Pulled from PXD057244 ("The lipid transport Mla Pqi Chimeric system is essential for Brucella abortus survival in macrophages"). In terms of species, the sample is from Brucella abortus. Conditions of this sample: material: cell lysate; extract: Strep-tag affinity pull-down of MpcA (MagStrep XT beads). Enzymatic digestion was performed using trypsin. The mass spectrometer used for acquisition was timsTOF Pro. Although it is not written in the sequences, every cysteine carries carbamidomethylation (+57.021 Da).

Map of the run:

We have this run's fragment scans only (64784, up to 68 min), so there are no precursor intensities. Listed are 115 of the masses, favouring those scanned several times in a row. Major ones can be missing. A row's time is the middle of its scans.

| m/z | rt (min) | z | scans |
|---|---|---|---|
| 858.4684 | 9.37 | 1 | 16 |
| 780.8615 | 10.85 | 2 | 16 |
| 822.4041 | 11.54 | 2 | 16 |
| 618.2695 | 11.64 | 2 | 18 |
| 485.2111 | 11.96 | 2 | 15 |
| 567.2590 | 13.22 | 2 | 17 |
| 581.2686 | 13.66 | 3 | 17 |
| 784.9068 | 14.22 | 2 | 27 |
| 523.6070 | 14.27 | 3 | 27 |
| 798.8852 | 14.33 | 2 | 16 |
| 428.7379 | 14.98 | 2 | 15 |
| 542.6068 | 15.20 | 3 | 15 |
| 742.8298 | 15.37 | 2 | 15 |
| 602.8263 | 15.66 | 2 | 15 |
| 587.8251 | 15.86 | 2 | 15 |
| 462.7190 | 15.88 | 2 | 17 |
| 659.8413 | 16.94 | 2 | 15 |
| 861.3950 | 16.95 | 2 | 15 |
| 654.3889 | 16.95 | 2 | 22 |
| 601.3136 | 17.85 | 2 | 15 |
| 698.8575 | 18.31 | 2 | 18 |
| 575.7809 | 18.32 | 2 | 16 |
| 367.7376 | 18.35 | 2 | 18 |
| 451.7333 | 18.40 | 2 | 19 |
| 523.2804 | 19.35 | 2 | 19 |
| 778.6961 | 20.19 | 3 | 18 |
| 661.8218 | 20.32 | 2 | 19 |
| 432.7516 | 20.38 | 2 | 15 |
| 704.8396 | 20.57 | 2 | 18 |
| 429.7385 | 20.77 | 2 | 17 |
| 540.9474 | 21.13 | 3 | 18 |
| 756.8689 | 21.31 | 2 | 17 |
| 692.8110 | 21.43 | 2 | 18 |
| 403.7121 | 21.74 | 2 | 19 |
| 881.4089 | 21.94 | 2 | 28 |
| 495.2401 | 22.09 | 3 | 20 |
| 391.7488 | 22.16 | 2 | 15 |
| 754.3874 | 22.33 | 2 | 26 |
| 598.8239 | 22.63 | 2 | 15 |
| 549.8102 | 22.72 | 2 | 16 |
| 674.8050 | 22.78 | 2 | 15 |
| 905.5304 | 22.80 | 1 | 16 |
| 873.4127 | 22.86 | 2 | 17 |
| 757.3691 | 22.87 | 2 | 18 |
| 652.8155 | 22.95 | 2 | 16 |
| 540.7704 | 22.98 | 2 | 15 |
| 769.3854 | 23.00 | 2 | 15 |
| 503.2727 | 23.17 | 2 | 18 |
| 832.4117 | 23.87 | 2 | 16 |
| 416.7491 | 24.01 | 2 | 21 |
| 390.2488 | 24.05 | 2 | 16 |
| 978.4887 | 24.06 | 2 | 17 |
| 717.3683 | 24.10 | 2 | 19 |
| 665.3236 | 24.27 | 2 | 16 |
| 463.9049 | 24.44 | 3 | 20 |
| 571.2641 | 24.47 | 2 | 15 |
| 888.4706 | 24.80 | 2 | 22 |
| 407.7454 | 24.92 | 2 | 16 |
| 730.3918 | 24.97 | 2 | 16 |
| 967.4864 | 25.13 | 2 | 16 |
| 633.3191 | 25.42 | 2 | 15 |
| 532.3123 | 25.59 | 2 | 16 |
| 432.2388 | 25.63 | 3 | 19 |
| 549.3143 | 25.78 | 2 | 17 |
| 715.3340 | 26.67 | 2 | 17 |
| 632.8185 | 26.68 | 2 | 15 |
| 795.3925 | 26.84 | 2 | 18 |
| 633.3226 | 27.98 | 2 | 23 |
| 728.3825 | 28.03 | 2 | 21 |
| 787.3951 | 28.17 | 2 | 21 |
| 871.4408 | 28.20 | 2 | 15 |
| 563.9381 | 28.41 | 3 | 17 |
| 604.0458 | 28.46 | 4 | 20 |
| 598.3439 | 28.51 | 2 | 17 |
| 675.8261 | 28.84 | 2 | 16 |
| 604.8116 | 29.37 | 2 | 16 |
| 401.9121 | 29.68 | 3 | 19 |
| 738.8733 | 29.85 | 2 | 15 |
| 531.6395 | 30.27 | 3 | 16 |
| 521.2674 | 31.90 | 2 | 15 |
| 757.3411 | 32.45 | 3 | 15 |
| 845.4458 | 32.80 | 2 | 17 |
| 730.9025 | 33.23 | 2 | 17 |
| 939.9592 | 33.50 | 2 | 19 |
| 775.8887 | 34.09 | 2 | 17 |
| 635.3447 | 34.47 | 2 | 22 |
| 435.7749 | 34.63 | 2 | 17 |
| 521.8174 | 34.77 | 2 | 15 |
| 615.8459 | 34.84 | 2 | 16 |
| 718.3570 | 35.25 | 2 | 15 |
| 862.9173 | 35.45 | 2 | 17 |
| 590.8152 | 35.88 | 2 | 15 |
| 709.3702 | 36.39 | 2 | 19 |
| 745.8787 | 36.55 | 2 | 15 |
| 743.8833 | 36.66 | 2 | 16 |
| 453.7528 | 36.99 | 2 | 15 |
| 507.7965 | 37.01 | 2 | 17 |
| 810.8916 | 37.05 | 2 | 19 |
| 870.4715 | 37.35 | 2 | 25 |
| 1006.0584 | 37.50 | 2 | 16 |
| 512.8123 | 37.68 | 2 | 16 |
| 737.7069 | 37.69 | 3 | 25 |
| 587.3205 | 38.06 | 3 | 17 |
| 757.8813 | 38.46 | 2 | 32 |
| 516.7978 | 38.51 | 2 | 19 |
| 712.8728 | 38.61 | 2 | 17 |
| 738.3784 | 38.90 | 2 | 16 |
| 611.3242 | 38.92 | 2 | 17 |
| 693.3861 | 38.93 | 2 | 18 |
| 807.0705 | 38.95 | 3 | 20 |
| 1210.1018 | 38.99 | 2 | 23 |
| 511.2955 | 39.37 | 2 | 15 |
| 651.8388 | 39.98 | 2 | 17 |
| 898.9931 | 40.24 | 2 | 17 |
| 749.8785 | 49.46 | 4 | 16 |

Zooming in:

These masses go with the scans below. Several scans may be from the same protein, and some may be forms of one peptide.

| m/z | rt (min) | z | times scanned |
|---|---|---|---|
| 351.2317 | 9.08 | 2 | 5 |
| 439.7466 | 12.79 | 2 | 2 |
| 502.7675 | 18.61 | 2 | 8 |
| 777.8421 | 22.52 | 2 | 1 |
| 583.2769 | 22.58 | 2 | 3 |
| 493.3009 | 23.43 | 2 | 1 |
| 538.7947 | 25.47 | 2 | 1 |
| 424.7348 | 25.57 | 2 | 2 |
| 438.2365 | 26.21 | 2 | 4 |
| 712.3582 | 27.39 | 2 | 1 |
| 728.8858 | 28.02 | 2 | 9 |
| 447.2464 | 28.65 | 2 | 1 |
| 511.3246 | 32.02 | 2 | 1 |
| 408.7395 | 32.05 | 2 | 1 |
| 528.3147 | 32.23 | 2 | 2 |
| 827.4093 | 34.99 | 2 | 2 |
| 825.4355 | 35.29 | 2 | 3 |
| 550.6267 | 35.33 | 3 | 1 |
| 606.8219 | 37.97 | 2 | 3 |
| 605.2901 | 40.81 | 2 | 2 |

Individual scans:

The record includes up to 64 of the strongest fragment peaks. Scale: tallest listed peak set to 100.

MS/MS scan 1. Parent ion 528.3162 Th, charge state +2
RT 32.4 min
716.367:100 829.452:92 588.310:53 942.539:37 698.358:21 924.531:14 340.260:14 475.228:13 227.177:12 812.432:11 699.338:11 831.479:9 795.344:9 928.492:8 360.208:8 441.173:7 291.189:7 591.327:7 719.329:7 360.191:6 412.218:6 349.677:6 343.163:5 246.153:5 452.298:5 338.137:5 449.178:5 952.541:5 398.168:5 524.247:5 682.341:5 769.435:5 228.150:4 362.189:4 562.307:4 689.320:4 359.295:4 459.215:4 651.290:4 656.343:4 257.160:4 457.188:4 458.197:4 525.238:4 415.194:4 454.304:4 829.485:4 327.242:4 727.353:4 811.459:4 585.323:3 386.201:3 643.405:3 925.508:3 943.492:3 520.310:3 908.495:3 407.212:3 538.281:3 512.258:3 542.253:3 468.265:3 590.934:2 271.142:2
Assignments: none
Best match: unassigned

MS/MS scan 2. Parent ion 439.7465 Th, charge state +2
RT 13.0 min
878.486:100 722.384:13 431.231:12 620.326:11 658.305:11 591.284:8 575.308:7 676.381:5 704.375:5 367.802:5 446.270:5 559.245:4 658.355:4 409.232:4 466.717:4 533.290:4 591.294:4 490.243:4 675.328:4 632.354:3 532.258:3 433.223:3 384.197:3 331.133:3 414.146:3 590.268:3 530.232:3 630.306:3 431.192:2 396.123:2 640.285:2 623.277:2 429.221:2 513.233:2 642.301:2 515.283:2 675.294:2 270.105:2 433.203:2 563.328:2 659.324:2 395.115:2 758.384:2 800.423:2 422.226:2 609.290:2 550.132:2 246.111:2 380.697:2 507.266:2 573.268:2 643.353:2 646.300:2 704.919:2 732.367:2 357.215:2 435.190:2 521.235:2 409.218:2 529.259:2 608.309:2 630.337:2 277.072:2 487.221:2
Assignments: 431.231 = precursor-NH3 2+ | 433.223 = b3 | 446.270 = y4 | 490.243 = b4 | 573.268 = b5-H2O | 575.308 = y5 | 591.284 = b5 | 676.381 = a6 | 704.375 = b6 | 722.384 = y6 | 878.486 = precursor
Best match: RFEGTLR, 0.98

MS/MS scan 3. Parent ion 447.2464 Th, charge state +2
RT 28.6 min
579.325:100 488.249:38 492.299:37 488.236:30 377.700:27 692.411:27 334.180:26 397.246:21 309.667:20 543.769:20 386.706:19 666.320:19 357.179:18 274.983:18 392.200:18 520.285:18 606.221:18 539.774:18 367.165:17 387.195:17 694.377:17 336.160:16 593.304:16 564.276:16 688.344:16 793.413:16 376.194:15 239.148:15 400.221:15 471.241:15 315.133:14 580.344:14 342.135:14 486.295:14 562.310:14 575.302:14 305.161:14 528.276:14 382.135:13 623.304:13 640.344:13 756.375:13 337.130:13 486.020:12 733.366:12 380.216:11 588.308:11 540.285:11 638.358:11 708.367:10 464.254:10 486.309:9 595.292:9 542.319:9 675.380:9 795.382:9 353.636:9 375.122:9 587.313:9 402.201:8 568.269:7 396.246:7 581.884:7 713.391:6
Assignments: 305.161 = y2-NH3 | 402.201 = b4 | 492.299 = y4 | 579.325 = y5 | 675.380 = y6-NH3 | 692.411 = y6
Best match: SNLSAVFR, 0.90

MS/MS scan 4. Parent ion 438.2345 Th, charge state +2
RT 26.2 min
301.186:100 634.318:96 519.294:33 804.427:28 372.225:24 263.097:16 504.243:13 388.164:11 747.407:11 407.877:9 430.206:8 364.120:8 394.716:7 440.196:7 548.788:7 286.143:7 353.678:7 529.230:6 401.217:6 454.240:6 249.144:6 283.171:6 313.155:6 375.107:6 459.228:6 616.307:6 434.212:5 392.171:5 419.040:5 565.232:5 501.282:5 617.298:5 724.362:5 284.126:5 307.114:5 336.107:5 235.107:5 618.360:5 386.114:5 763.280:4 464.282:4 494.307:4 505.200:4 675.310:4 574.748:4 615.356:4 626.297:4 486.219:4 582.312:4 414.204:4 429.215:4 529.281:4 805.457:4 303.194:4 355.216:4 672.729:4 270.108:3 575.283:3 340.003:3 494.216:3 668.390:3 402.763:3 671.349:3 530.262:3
Assignments: 301.186 = y3 | 372.225 = y4 | 504.243 = b5 | 519.294 = y5 | 575.283 = b6 | 616.307 = y6-H2O | 617.298 = y6-NH3 | 634.318 = y6 | 747.407 = y7 | 804.427 = y8
Best match: AGLDFAPGK, 0.99

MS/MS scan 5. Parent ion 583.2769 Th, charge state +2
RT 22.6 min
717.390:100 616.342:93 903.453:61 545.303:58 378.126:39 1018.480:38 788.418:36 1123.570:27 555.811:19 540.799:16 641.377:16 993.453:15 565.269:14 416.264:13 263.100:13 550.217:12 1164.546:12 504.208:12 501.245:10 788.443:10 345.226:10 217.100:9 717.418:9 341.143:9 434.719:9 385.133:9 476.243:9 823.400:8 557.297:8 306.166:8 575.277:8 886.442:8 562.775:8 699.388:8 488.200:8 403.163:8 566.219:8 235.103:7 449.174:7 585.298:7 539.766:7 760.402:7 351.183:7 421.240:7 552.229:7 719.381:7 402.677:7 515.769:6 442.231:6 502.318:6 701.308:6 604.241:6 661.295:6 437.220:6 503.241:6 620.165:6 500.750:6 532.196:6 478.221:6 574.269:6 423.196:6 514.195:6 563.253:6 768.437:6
Assignments: 235.103 = a2 | 263.100 = b2 | 345.226 = y3 | 378.126 = b3 | 416.264 = y4 | 449.174 = b4 | 532.196 = b5-H2O | 545.303 = y5 | 550.217 = b5 | 574.269 = precursor-H2O 2+ | 616.342 = y6 | 699.388 = y7-H2O | 717.390 = y7 | 788.418 = y8 | 886.442 = y9-NH3 | 903.453 = y9 | 1018.480 = y10
Best match: FDDATAEAIGR, 0.99

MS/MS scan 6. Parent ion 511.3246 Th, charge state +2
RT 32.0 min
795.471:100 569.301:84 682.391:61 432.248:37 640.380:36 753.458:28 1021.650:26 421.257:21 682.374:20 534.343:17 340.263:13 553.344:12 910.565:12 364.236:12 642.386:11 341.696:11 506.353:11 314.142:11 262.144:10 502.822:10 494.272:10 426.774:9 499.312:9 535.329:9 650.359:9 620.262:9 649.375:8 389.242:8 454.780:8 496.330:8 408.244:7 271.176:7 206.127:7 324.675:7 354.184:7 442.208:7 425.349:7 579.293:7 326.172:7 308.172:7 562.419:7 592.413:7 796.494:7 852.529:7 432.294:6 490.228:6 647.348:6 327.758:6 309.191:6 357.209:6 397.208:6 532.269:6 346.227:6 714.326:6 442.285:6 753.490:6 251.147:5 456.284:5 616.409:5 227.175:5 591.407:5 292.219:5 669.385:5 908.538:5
Assignments: 227.175 = b2 | 262.144 = y2 | 308.172 = int LHG | 340.263 = b3 | 341.696 = y6 2+ | 357.209 = y3-H2O | 364.236 = int ILH | 389.242 = y7-H2O 2+ | 421.257 = int ILHG | 432.248 = y4 | 454.780 = y8 2+ | 569.301 = y5 | 682.391 = y6 | 795.471 = y7
Best match: LIILHGLDK, 0.99

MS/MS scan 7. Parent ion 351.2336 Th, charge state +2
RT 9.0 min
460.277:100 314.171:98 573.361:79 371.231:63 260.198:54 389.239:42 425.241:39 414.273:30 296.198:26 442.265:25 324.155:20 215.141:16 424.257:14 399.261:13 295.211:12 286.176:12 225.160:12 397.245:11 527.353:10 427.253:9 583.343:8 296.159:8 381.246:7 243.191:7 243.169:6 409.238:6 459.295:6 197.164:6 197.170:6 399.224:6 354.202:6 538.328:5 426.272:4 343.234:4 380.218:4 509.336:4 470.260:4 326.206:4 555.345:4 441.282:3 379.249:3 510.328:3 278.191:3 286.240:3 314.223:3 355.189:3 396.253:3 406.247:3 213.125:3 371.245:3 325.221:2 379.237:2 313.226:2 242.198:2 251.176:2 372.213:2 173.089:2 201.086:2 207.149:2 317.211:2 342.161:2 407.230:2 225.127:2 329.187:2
Assignments: none
Best match: unknown

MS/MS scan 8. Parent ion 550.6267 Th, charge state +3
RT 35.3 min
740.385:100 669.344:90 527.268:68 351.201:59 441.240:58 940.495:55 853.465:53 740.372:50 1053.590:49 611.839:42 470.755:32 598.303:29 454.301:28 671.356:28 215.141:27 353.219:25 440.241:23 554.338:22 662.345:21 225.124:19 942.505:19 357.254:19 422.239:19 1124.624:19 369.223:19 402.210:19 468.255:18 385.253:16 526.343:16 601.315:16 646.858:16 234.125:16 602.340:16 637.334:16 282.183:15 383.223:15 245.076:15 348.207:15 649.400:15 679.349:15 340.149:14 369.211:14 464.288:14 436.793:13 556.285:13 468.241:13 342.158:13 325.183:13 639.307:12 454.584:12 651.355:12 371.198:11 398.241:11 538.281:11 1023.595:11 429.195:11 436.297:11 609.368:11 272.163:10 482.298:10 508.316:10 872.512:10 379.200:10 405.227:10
Assignments: 215.141 = a2 | 225.124 = b2-H2O | 272.163 = int ALS | 282.183 = int PAL | 340.149 = b3-H2O | 353.219 = int APAL | 369.211 = int PALS | 429.195 = b4 | 440.241 = y4 | 470.755 = y10 2+ | 482.298 = int PALSL | 527.268 = y5 | 598.303 = y6 | 602.340 = y13-H2O 2+ | 646.858 = y14 2+ | 669.344 = y7 | 740.385 = y8 | 853.465 = y9 | 940.495 = y10 | 1053.590 = y11 | 1124.624 = y12
Best match: ELDAPALSLAAASGHAR, 0.99

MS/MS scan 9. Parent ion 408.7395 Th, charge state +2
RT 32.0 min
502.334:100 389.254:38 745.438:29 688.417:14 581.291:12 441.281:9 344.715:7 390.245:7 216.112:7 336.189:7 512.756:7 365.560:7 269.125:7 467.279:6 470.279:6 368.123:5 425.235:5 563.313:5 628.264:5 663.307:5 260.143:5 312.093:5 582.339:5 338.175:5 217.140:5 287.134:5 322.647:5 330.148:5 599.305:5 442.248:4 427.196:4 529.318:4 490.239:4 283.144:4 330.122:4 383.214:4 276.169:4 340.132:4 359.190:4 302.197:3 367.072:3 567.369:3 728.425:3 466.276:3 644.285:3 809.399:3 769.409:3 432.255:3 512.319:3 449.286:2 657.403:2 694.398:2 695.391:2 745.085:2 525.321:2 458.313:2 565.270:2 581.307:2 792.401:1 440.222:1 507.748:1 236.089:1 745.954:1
Assignments: 276.169 = y2 | 344.715 = y5 2+ | 389.254 = y3 | 470.279 = int GWIL | 502.334 = y4 | 688.417 = y5 | 728.425 = y6-NH3 | 745.438 = y6
Best match: AGWILTR, 0.99

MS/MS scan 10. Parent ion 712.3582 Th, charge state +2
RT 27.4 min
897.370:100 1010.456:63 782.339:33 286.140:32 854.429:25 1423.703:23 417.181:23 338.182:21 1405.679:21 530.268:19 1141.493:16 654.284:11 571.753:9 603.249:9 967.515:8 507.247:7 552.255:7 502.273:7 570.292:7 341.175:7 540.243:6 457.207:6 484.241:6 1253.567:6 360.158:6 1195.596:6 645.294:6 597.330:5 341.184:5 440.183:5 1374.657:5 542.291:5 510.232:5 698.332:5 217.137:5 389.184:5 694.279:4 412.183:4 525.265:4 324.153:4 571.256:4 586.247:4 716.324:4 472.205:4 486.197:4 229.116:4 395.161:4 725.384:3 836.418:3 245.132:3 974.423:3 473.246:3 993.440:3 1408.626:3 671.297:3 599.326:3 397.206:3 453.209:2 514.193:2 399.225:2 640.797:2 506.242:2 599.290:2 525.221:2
Assignments: none
Best match: no reliable match

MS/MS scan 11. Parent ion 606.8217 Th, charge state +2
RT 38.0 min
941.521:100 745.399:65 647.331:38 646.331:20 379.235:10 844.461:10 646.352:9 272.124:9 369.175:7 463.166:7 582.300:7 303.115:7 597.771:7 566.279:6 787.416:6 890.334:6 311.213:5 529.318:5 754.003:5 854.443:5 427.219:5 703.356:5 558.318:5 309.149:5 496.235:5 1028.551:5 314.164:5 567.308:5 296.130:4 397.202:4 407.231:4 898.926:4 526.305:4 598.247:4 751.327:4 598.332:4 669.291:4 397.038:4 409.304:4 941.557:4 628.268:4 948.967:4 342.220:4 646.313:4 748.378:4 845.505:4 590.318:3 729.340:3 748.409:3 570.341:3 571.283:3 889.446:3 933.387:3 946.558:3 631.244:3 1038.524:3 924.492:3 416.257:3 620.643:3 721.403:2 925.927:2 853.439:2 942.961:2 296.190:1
Assignments: 272.124 = b3 | 369.175 = b4 | 567.308 = b6 | 646.331 = y5 | 745.399 = y6 | 844.461 = y7 | 924.492 = y8-NH3 | 941.521 = y8 | 1038.524 = b10
Best match: AAEPVVGDWIR, 0.99

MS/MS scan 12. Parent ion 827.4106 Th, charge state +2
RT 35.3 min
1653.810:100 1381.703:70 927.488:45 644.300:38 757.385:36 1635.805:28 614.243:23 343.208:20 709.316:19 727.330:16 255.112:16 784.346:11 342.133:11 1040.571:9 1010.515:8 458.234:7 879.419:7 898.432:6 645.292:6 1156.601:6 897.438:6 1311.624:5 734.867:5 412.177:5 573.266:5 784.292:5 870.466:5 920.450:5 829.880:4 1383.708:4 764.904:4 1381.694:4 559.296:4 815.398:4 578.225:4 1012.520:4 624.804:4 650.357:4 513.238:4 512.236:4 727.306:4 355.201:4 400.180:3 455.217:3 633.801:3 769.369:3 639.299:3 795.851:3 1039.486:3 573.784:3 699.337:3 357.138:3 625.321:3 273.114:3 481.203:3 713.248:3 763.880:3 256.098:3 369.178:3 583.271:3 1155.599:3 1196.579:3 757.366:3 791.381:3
Assignments: 343.208 = y3 | 455.217 = int PEDL | 458.234 = y4 | 481.203 = b6-H2O | 512.236 = int PEDLG | 573.266 = y5 | 614.243 = b7 | 625.321 = int PEDLGI | 644.300 = y6 | 709.316 = b8-H2O | 727.330 = b8 | 734.867 = y14 2+ | 757.385 = y7 | 784.346 = b9 | 870.466 = y8 | 879.419 = b10-H2O | 897.438 = b10 | 927.488 = y9 | 1010.515 = b11 | 1040.571 = y10 | 1155.599 = y11 | 1196.579 = b13 | 1381.694 = y13 | 1653.810 = precursor
Best match: AGGSPEDLGIIADDPAR, 0.99

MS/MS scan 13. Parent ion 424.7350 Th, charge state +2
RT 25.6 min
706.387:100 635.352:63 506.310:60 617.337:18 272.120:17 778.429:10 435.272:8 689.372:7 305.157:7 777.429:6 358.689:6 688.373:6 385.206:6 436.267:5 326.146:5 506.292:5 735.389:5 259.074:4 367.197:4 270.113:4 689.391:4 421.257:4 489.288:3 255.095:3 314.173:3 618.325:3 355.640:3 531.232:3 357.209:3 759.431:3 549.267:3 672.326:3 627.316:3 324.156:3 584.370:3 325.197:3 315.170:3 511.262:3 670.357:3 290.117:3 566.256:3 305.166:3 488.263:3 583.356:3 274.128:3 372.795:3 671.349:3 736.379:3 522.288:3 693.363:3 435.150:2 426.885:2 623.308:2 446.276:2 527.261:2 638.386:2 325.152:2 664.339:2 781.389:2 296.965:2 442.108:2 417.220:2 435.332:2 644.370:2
Assignments: 305.157 = y2-NH3 | 314.173 = int EAL | 325.152 = b4-H2O | 385.206 = int AEAL | 435.272 = y3 | 489.288 = y4-NH3 | 506.310 = y4 | 617.337 = y5-H2O | 618.325 = y5-NH3 | 635.352 = y5 | 688.373 = y6-H2O | 706.387 = y6 | 777.429 = y7
Best match: AAAEALFR, 0.99

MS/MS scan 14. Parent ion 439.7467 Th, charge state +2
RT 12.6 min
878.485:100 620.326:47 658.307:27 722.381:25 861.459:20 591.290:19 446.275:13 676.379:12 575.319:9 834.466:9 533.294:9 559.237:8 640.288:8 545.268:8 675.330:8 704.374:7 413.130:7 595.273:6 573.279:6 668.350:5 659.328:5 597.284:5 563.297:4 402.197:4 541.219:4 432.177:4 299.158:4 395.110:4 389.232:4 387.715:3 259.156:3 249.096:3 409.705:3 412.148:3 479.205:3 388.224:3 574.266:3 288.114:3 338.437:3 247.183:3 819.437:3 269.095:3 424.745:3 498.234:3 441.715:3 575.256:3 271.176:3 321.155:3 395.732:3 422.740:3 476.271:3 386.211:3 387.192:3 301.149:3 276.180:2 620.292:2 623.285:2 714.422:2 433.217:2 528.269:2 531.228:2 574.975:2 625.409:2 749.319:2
Same precursor as scan 2 and at about the same time. The peaks in common include scan 2's b3, b5, b6, y4, y5 and y6.
Assignments: 271.176 = y2-NH3 | 276.180 = a2 | 433.217 = b3 | 446.275 = y4 | 563.297 = a5 | 573.279 = b5-H2O | 574.266 = b5-NH3 | 575.319 = y5 | 591.290 = b5 | 676.379 = a6 | 704.374 = b6 | 722.381 = y6 | 878.485 = precursor
Best match: RFEGTLR, 0.99

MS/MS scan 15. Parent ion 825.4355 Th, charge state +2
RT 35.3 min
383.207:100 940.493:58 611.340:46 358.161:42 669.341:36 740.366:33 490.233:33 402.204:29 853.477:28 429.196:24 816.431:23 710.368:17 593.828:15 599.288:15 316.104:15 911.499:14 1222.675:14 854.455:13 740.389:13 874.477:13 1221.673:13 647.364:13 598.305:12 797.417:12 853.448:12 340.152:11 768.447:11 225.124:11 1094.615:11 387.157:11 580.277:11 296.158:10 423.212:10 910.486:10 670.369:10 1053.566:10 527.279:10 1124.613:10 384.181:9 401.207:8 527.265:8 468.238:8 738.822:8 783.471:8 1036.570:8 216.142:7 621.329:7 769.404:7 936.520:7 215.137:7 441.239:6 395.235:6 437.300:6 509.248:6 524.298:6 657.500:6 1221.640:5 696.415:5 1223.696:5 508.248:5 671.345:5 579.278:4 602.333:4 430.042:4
The same neutral mass as scan 8, at another charge and at about the same time. The peaks in common include scan 8's y5, y6, y7, y8, y9, y10, y11 and y12.
Assignments: 215.137 = a2 | 225.124 = b2-H2O | 340.152 = b3-H2O | 358.161 = b3 | 423.212 = y4-NH3 | 429.196 = b4 | 508.248 = b5-H2O | 509.248 = y5-H2O | 527.265 = y5 | 579.278 = b6-H2O | 598.305 = y6 | 602.333 = y13-H2O 2+ | 611.340 = y13 2+ | 669.341 = y7 | 710.368 = b7 | 740.389 = y8 | 769.404 = a8 | 797.417 = b8 | 816.431 = precursor-H2O 2+ | 853.477 = y9 | 910.486 = b9 | 940.493 = y10 | 1036.570 = y11-NH3 | 1053.566 = y11 | 1124.613 = y12 | 1221.673 = y13 | 1222.675 = y13 iso1
Best match: ELDAPALSLAAASGHAR, 0.99

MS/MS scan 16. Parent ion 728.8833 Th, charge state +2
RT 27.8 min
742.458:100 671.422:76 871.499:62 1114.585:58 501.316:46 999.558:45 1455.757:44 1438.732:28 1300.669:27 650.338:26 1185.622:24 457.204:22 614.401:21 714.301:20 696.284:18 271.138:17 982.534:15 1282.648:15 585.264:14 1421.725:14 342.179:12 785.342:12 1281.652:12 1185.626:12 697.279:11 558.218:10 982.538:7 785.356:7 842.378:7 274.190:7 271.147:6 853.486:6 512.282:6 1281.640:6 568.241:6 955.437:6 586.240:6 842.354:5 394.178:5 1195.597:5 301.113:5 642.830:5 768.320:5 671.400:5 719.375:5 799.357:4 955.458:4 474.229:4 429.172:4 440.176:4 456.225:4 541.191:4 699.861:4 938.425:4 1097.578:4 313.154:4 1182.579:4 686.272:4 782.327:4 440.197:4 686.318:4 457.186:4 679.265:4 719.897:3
Assignments: none
Best match: no peptide assigned
Several fragments fit a peptide of similar m/z: GVNADQEAGINIVR [z=2] - 271.138 = b3 | 342.179 = b4 | 457.204 = b5 | 501.316 = y4 | 585.264 = b6 | 614.401 = y5 | 671.422 = y6 | 714.301 = b7 | 742.458 = y7 | 785.342 = b8 | 871.499 = y8 | 999.558 = y9 | 1114.585 = y10 | 1182.579 = b12 | 1185.622 = y11 | 1281.640 = b13

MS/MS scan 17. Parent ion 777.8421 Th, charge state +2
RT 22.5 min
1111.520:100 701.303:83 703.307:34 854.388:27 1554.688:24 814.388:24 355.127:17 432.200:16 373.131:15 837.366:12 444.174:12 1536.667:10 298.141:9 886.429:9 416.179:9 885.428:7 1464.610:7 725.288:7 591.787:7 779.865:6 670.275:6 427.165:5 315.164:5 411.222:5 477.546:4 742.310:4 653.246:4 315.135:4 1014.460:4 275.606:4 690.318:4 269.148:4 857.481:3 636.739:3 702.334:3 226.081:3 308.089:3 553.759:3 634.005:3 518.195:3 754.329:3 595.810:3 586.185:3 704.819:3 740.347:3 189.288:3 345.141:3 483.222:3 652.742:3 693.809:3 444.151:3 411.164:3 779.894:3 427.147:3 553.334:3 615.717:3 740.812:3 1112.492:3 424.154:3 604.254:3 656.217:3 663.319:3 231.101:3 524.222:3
Assignments: 231.101 = a2 | 298.141 = int APE | 345.141 = a3 | 355.127 = b3-H2O | 373.131 = b3 | 411.222 = int PEAL | 416.179 = a4 | 427.147 = b4-NH3 | 432.200 = y3 | 444.174 = b4 | 591.787 = y11 2+ | 604.254 = y5 | 653.246 = b6-NH3 | 670.275 = b6 | 701.303 = y6 | 704.819 = y13-NH3 2+ | 814.388 = y7 | 837.366 = b8-NH3 | 854.388 = b8 | 885.428 = y8 | 1014.460 = y9 | 1111.520 = y10 | 1554.688 = precursor
Best match: EENAPEALPGDPCR, 0.90

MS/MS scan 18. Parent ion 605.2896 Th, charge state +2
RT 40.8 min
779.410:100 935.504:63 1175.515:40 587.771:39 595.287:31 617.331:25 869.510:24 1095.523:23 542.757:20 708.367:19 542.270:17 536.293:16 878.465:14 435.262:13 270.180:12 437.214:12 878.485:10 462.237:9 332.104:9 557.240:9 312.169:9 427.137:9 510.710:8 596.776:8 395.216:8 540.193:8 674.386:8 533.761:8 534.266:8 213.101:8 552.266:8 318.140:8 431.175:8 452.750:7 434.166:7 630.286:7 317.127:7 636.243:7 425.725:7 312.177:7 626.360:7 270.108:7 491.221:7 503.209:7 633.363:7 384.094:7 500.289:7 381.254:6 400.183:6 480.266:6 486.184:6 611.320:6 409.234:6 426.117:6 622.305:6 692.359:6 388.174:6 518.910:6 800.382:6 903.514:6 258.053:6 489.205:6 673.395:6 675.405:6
Assignments: 258.053 = b2-NH3 | 332.104 = b3 | 431.175 = b4 | 480.266 = y3 | 595.287 = y4 | 596.776 = precursor-NH3 2+ | 708.367 = y5 | 779.410 = y6 | 878.485 = y7 | 935.504 = y8 | 1095.523 = y9
Best match: NCGVALDFWK, 0.99

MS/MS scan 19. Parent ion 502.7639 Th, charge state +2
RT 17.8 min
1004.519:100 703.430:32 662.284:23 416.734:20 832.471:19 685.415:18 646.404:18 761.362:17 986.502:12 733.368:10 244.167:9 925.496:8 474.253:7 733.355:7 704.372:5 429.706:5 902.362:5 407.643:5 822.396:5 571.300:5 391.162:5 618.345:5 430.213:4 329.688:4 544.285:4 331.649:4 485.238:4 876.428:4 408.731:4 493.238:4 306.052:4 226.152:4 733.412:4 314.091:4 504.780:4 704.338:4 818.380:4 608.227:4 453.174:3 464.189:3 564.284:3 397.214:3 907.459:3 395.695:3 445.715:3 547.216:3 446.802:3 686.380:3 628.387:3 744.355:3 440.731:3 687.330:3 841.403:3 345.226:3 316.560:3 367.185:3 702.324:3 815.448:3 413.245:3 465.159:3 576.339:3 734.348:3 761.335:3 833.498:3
Assignments: 244.167 = y2 | 331.649 = b6 2+ | 416.734 = y7 2+ | 429.706 = b8 2+ | 474.253 = y8 2+ | 646.404 = y5 | 662.284 = b6 | 703.430 = y6 | 733.368 = a7 | 761.362 = b7 | 815.448 = y7-NH3 | 832.471 = y7 | 1004.519 = precursor
Best match: GDEGFRVPK, 0.99

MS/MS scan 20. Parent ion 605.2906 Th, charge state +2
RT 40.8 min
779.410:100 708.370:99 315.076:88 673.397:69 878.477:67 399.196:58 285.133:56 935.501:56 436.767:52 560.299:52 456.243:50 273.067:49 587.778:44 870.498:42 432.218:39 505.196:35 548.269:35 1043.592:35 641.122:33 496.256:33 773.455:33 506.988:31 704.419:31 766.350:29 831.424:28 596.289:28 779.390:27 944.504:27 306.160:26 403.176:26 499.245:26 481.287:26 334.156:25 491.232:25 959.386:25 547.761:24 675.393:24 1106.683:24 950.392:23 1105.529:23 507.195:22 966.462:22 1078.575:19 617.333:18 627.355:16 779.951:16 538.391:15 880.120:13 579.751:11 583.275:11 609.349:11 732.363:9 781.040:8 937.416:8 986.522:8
Same precursor as scan 18 and at about the same time. Recurring here: that scan's y5, y6, y7 and y8.
Assignments: 315.076 = b3-NH3 | 548.269 = y9 2+ | 596.289 = precursor-H2O 2+ | 708.370 = y5 | 779.410 = y6 | 878.477 = y7 | 935.501 = y8
Best match: NCGVALDFWK, 0.99

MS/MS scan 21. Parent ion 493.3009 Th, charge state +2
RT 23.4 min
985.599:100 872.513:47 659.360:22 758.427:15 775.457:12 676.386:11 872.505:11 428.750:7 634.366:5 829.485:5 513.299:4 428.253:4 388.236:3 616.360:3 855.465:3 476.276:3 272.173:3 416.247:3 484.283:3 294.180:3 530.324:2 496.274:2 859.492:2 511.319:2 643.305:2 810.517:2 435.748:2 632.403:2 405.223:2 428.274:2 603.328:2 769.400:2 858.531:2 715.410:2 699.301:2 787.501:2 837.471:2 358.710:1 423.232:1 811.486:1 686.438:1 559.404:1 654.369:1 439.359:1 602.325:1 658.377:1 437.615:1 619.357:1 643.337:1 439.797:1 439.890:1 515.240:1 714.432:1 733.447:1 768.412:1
Assignments: 272.173 = y2 | 388.236 = y6 2+ | 405.223 = int FTR | 428.274 = y3 | 658.377 = y5-H2O | 659.360 = y5-NH3 | 676.386 = y5 | 686.438 = a6 | 714.432 = b6 | 758.427 = y6-NH3 | 775.457 = y6 | 811.486 = b7 | 872.513 = y7 | 985.599 = precursor
Best match: LPVFTRPR, 0.99

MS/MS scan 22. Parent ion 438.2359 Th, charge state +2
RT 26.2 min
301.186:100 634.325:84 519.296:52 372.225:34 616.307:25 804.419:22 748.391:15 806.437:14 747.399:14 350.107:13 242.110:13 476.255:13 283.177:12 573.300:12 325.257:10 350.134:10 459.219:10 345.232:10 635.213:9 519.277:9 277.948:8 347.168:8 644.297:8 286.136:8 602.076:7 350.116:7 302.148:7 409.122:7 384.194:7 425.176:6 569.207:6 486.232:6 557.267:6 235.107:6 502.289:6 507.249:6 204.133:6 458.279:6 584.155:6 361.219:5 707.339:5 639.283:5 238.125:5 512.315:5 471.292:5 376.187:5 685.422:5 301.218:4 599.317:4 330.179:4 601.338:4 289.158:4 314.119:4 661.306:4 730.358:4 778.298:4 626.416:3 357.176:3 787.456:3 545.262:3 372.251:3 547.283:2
Same precursor as scan 4 and at about the same time. Shared peaks include that scan's y3, y4, y5, y6, y7 and y8.
Assignments: 204.133 = y2 | 283.177 = y3-H2O | 301.186 = y3 | 357.176 = b4 | 372.225 = y4 | 376.187 = int LDF | 486.232 = b5-H2O | 519.296 = y5 | 557.267 = b6-H2O | 616.307 = y6-H2O | 634.325 = y6 | 747.399 = y7 | 804.419 = y8
Best match: AGLDFAPGK, 0.99

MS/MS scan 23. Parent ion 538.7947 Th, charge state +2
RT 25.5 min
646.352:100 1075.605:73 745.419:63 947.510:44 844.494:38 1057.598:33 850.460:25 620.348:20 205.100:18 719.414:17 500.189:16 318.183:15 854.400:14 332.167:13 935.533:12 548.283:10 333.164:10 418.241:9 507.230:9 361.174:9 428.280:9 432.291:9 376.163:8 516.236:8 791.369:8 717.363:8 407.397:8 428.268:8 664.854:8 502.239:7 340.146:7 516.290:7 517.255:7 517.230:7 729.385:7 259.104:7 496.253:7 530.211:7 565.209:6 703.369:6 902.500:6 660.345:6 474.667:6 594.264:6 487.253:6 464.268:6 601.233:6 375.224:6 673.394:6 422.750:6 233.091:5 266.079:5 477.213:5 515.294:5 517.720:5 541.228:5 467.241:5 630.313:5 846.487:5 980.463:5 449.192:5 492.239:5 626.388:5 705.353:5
Assignments: 205.100 = a2 | 233.091 = b2 | 332.167 = b3 | 418.241 = y4 | 422.750 = y8 2+ | 646.352 = y6 | 745.419 = y7 | 844.494 = y8
Best match: TMVVVEGVSR, 0.90

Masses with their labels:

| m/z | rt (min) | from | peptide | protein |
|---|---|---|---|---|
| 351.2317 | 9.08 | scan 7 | unlabelled | - |
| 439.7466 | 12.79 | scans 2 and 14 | RFEGTLR | moeA |
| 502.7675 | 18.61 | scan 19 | GDEGFRVPK | ubiB |
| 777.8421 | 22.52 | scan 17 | EENAPEALPGDPCR | moeA |
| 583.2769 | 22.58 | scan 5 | FDDATAEAIGR | ubiB |
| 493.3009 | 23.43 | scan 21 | LPVFTRPR | moeA |
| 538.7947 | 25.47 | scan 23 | TMVVVEGVSR | ubiB |
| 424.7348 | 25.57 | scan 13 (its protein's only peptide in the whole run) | AAAEALFR | DUF1192 domain-containing protein (Q57BE1) (rests on one peptide) |
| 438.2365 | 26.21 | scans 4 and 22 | AGLDFAPGK | moeA |
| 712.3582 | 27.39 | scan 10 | unlabelled | - |
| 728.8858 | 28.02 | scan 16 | unlabelled | - |
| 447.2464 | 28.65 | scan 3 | SNLSAVFR | ubiB |
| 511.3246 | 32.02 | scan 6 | LIILHGLDK | moeA |
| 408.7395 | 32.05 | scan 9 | AGWILTR | ubiB |
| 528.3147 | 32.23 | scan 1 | unlabelled | - |
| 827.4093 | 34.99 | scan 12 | AGGSPEDLGIIADDPAR | moeA |
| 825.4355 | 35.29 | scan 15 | ELDAPALSLAAASGHAR | moeA |
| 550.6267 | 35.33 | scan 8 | ELDAPALSLAAASGHAR | moeA |
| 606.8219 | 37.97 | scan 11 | AAEPVVGDWIR | ubiB |
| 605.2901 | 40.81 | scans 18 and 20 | NCGVALDFWK | moeA |

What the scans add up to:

- Scans 2, 4, 6, 8, 12, 14, 15, 17, 18, 20, 21 and 22: 8 peptides of Molybdopterin molybdenumtransferase (moeA, Q57CZ6). These scans cover residues 81-87, 120-128, 135-143, 151-175, 212-228, 264-273 and 387-400 of its 404 residues.
- Scans 3, 5, 9, 11, 19 and 23: 6 peptides of UbiB (ubiB, Q576Q1). These scans cover residues 2-9, 13-19, 224-232, 406-415, 426-436 and 486-496 of its 527 residues.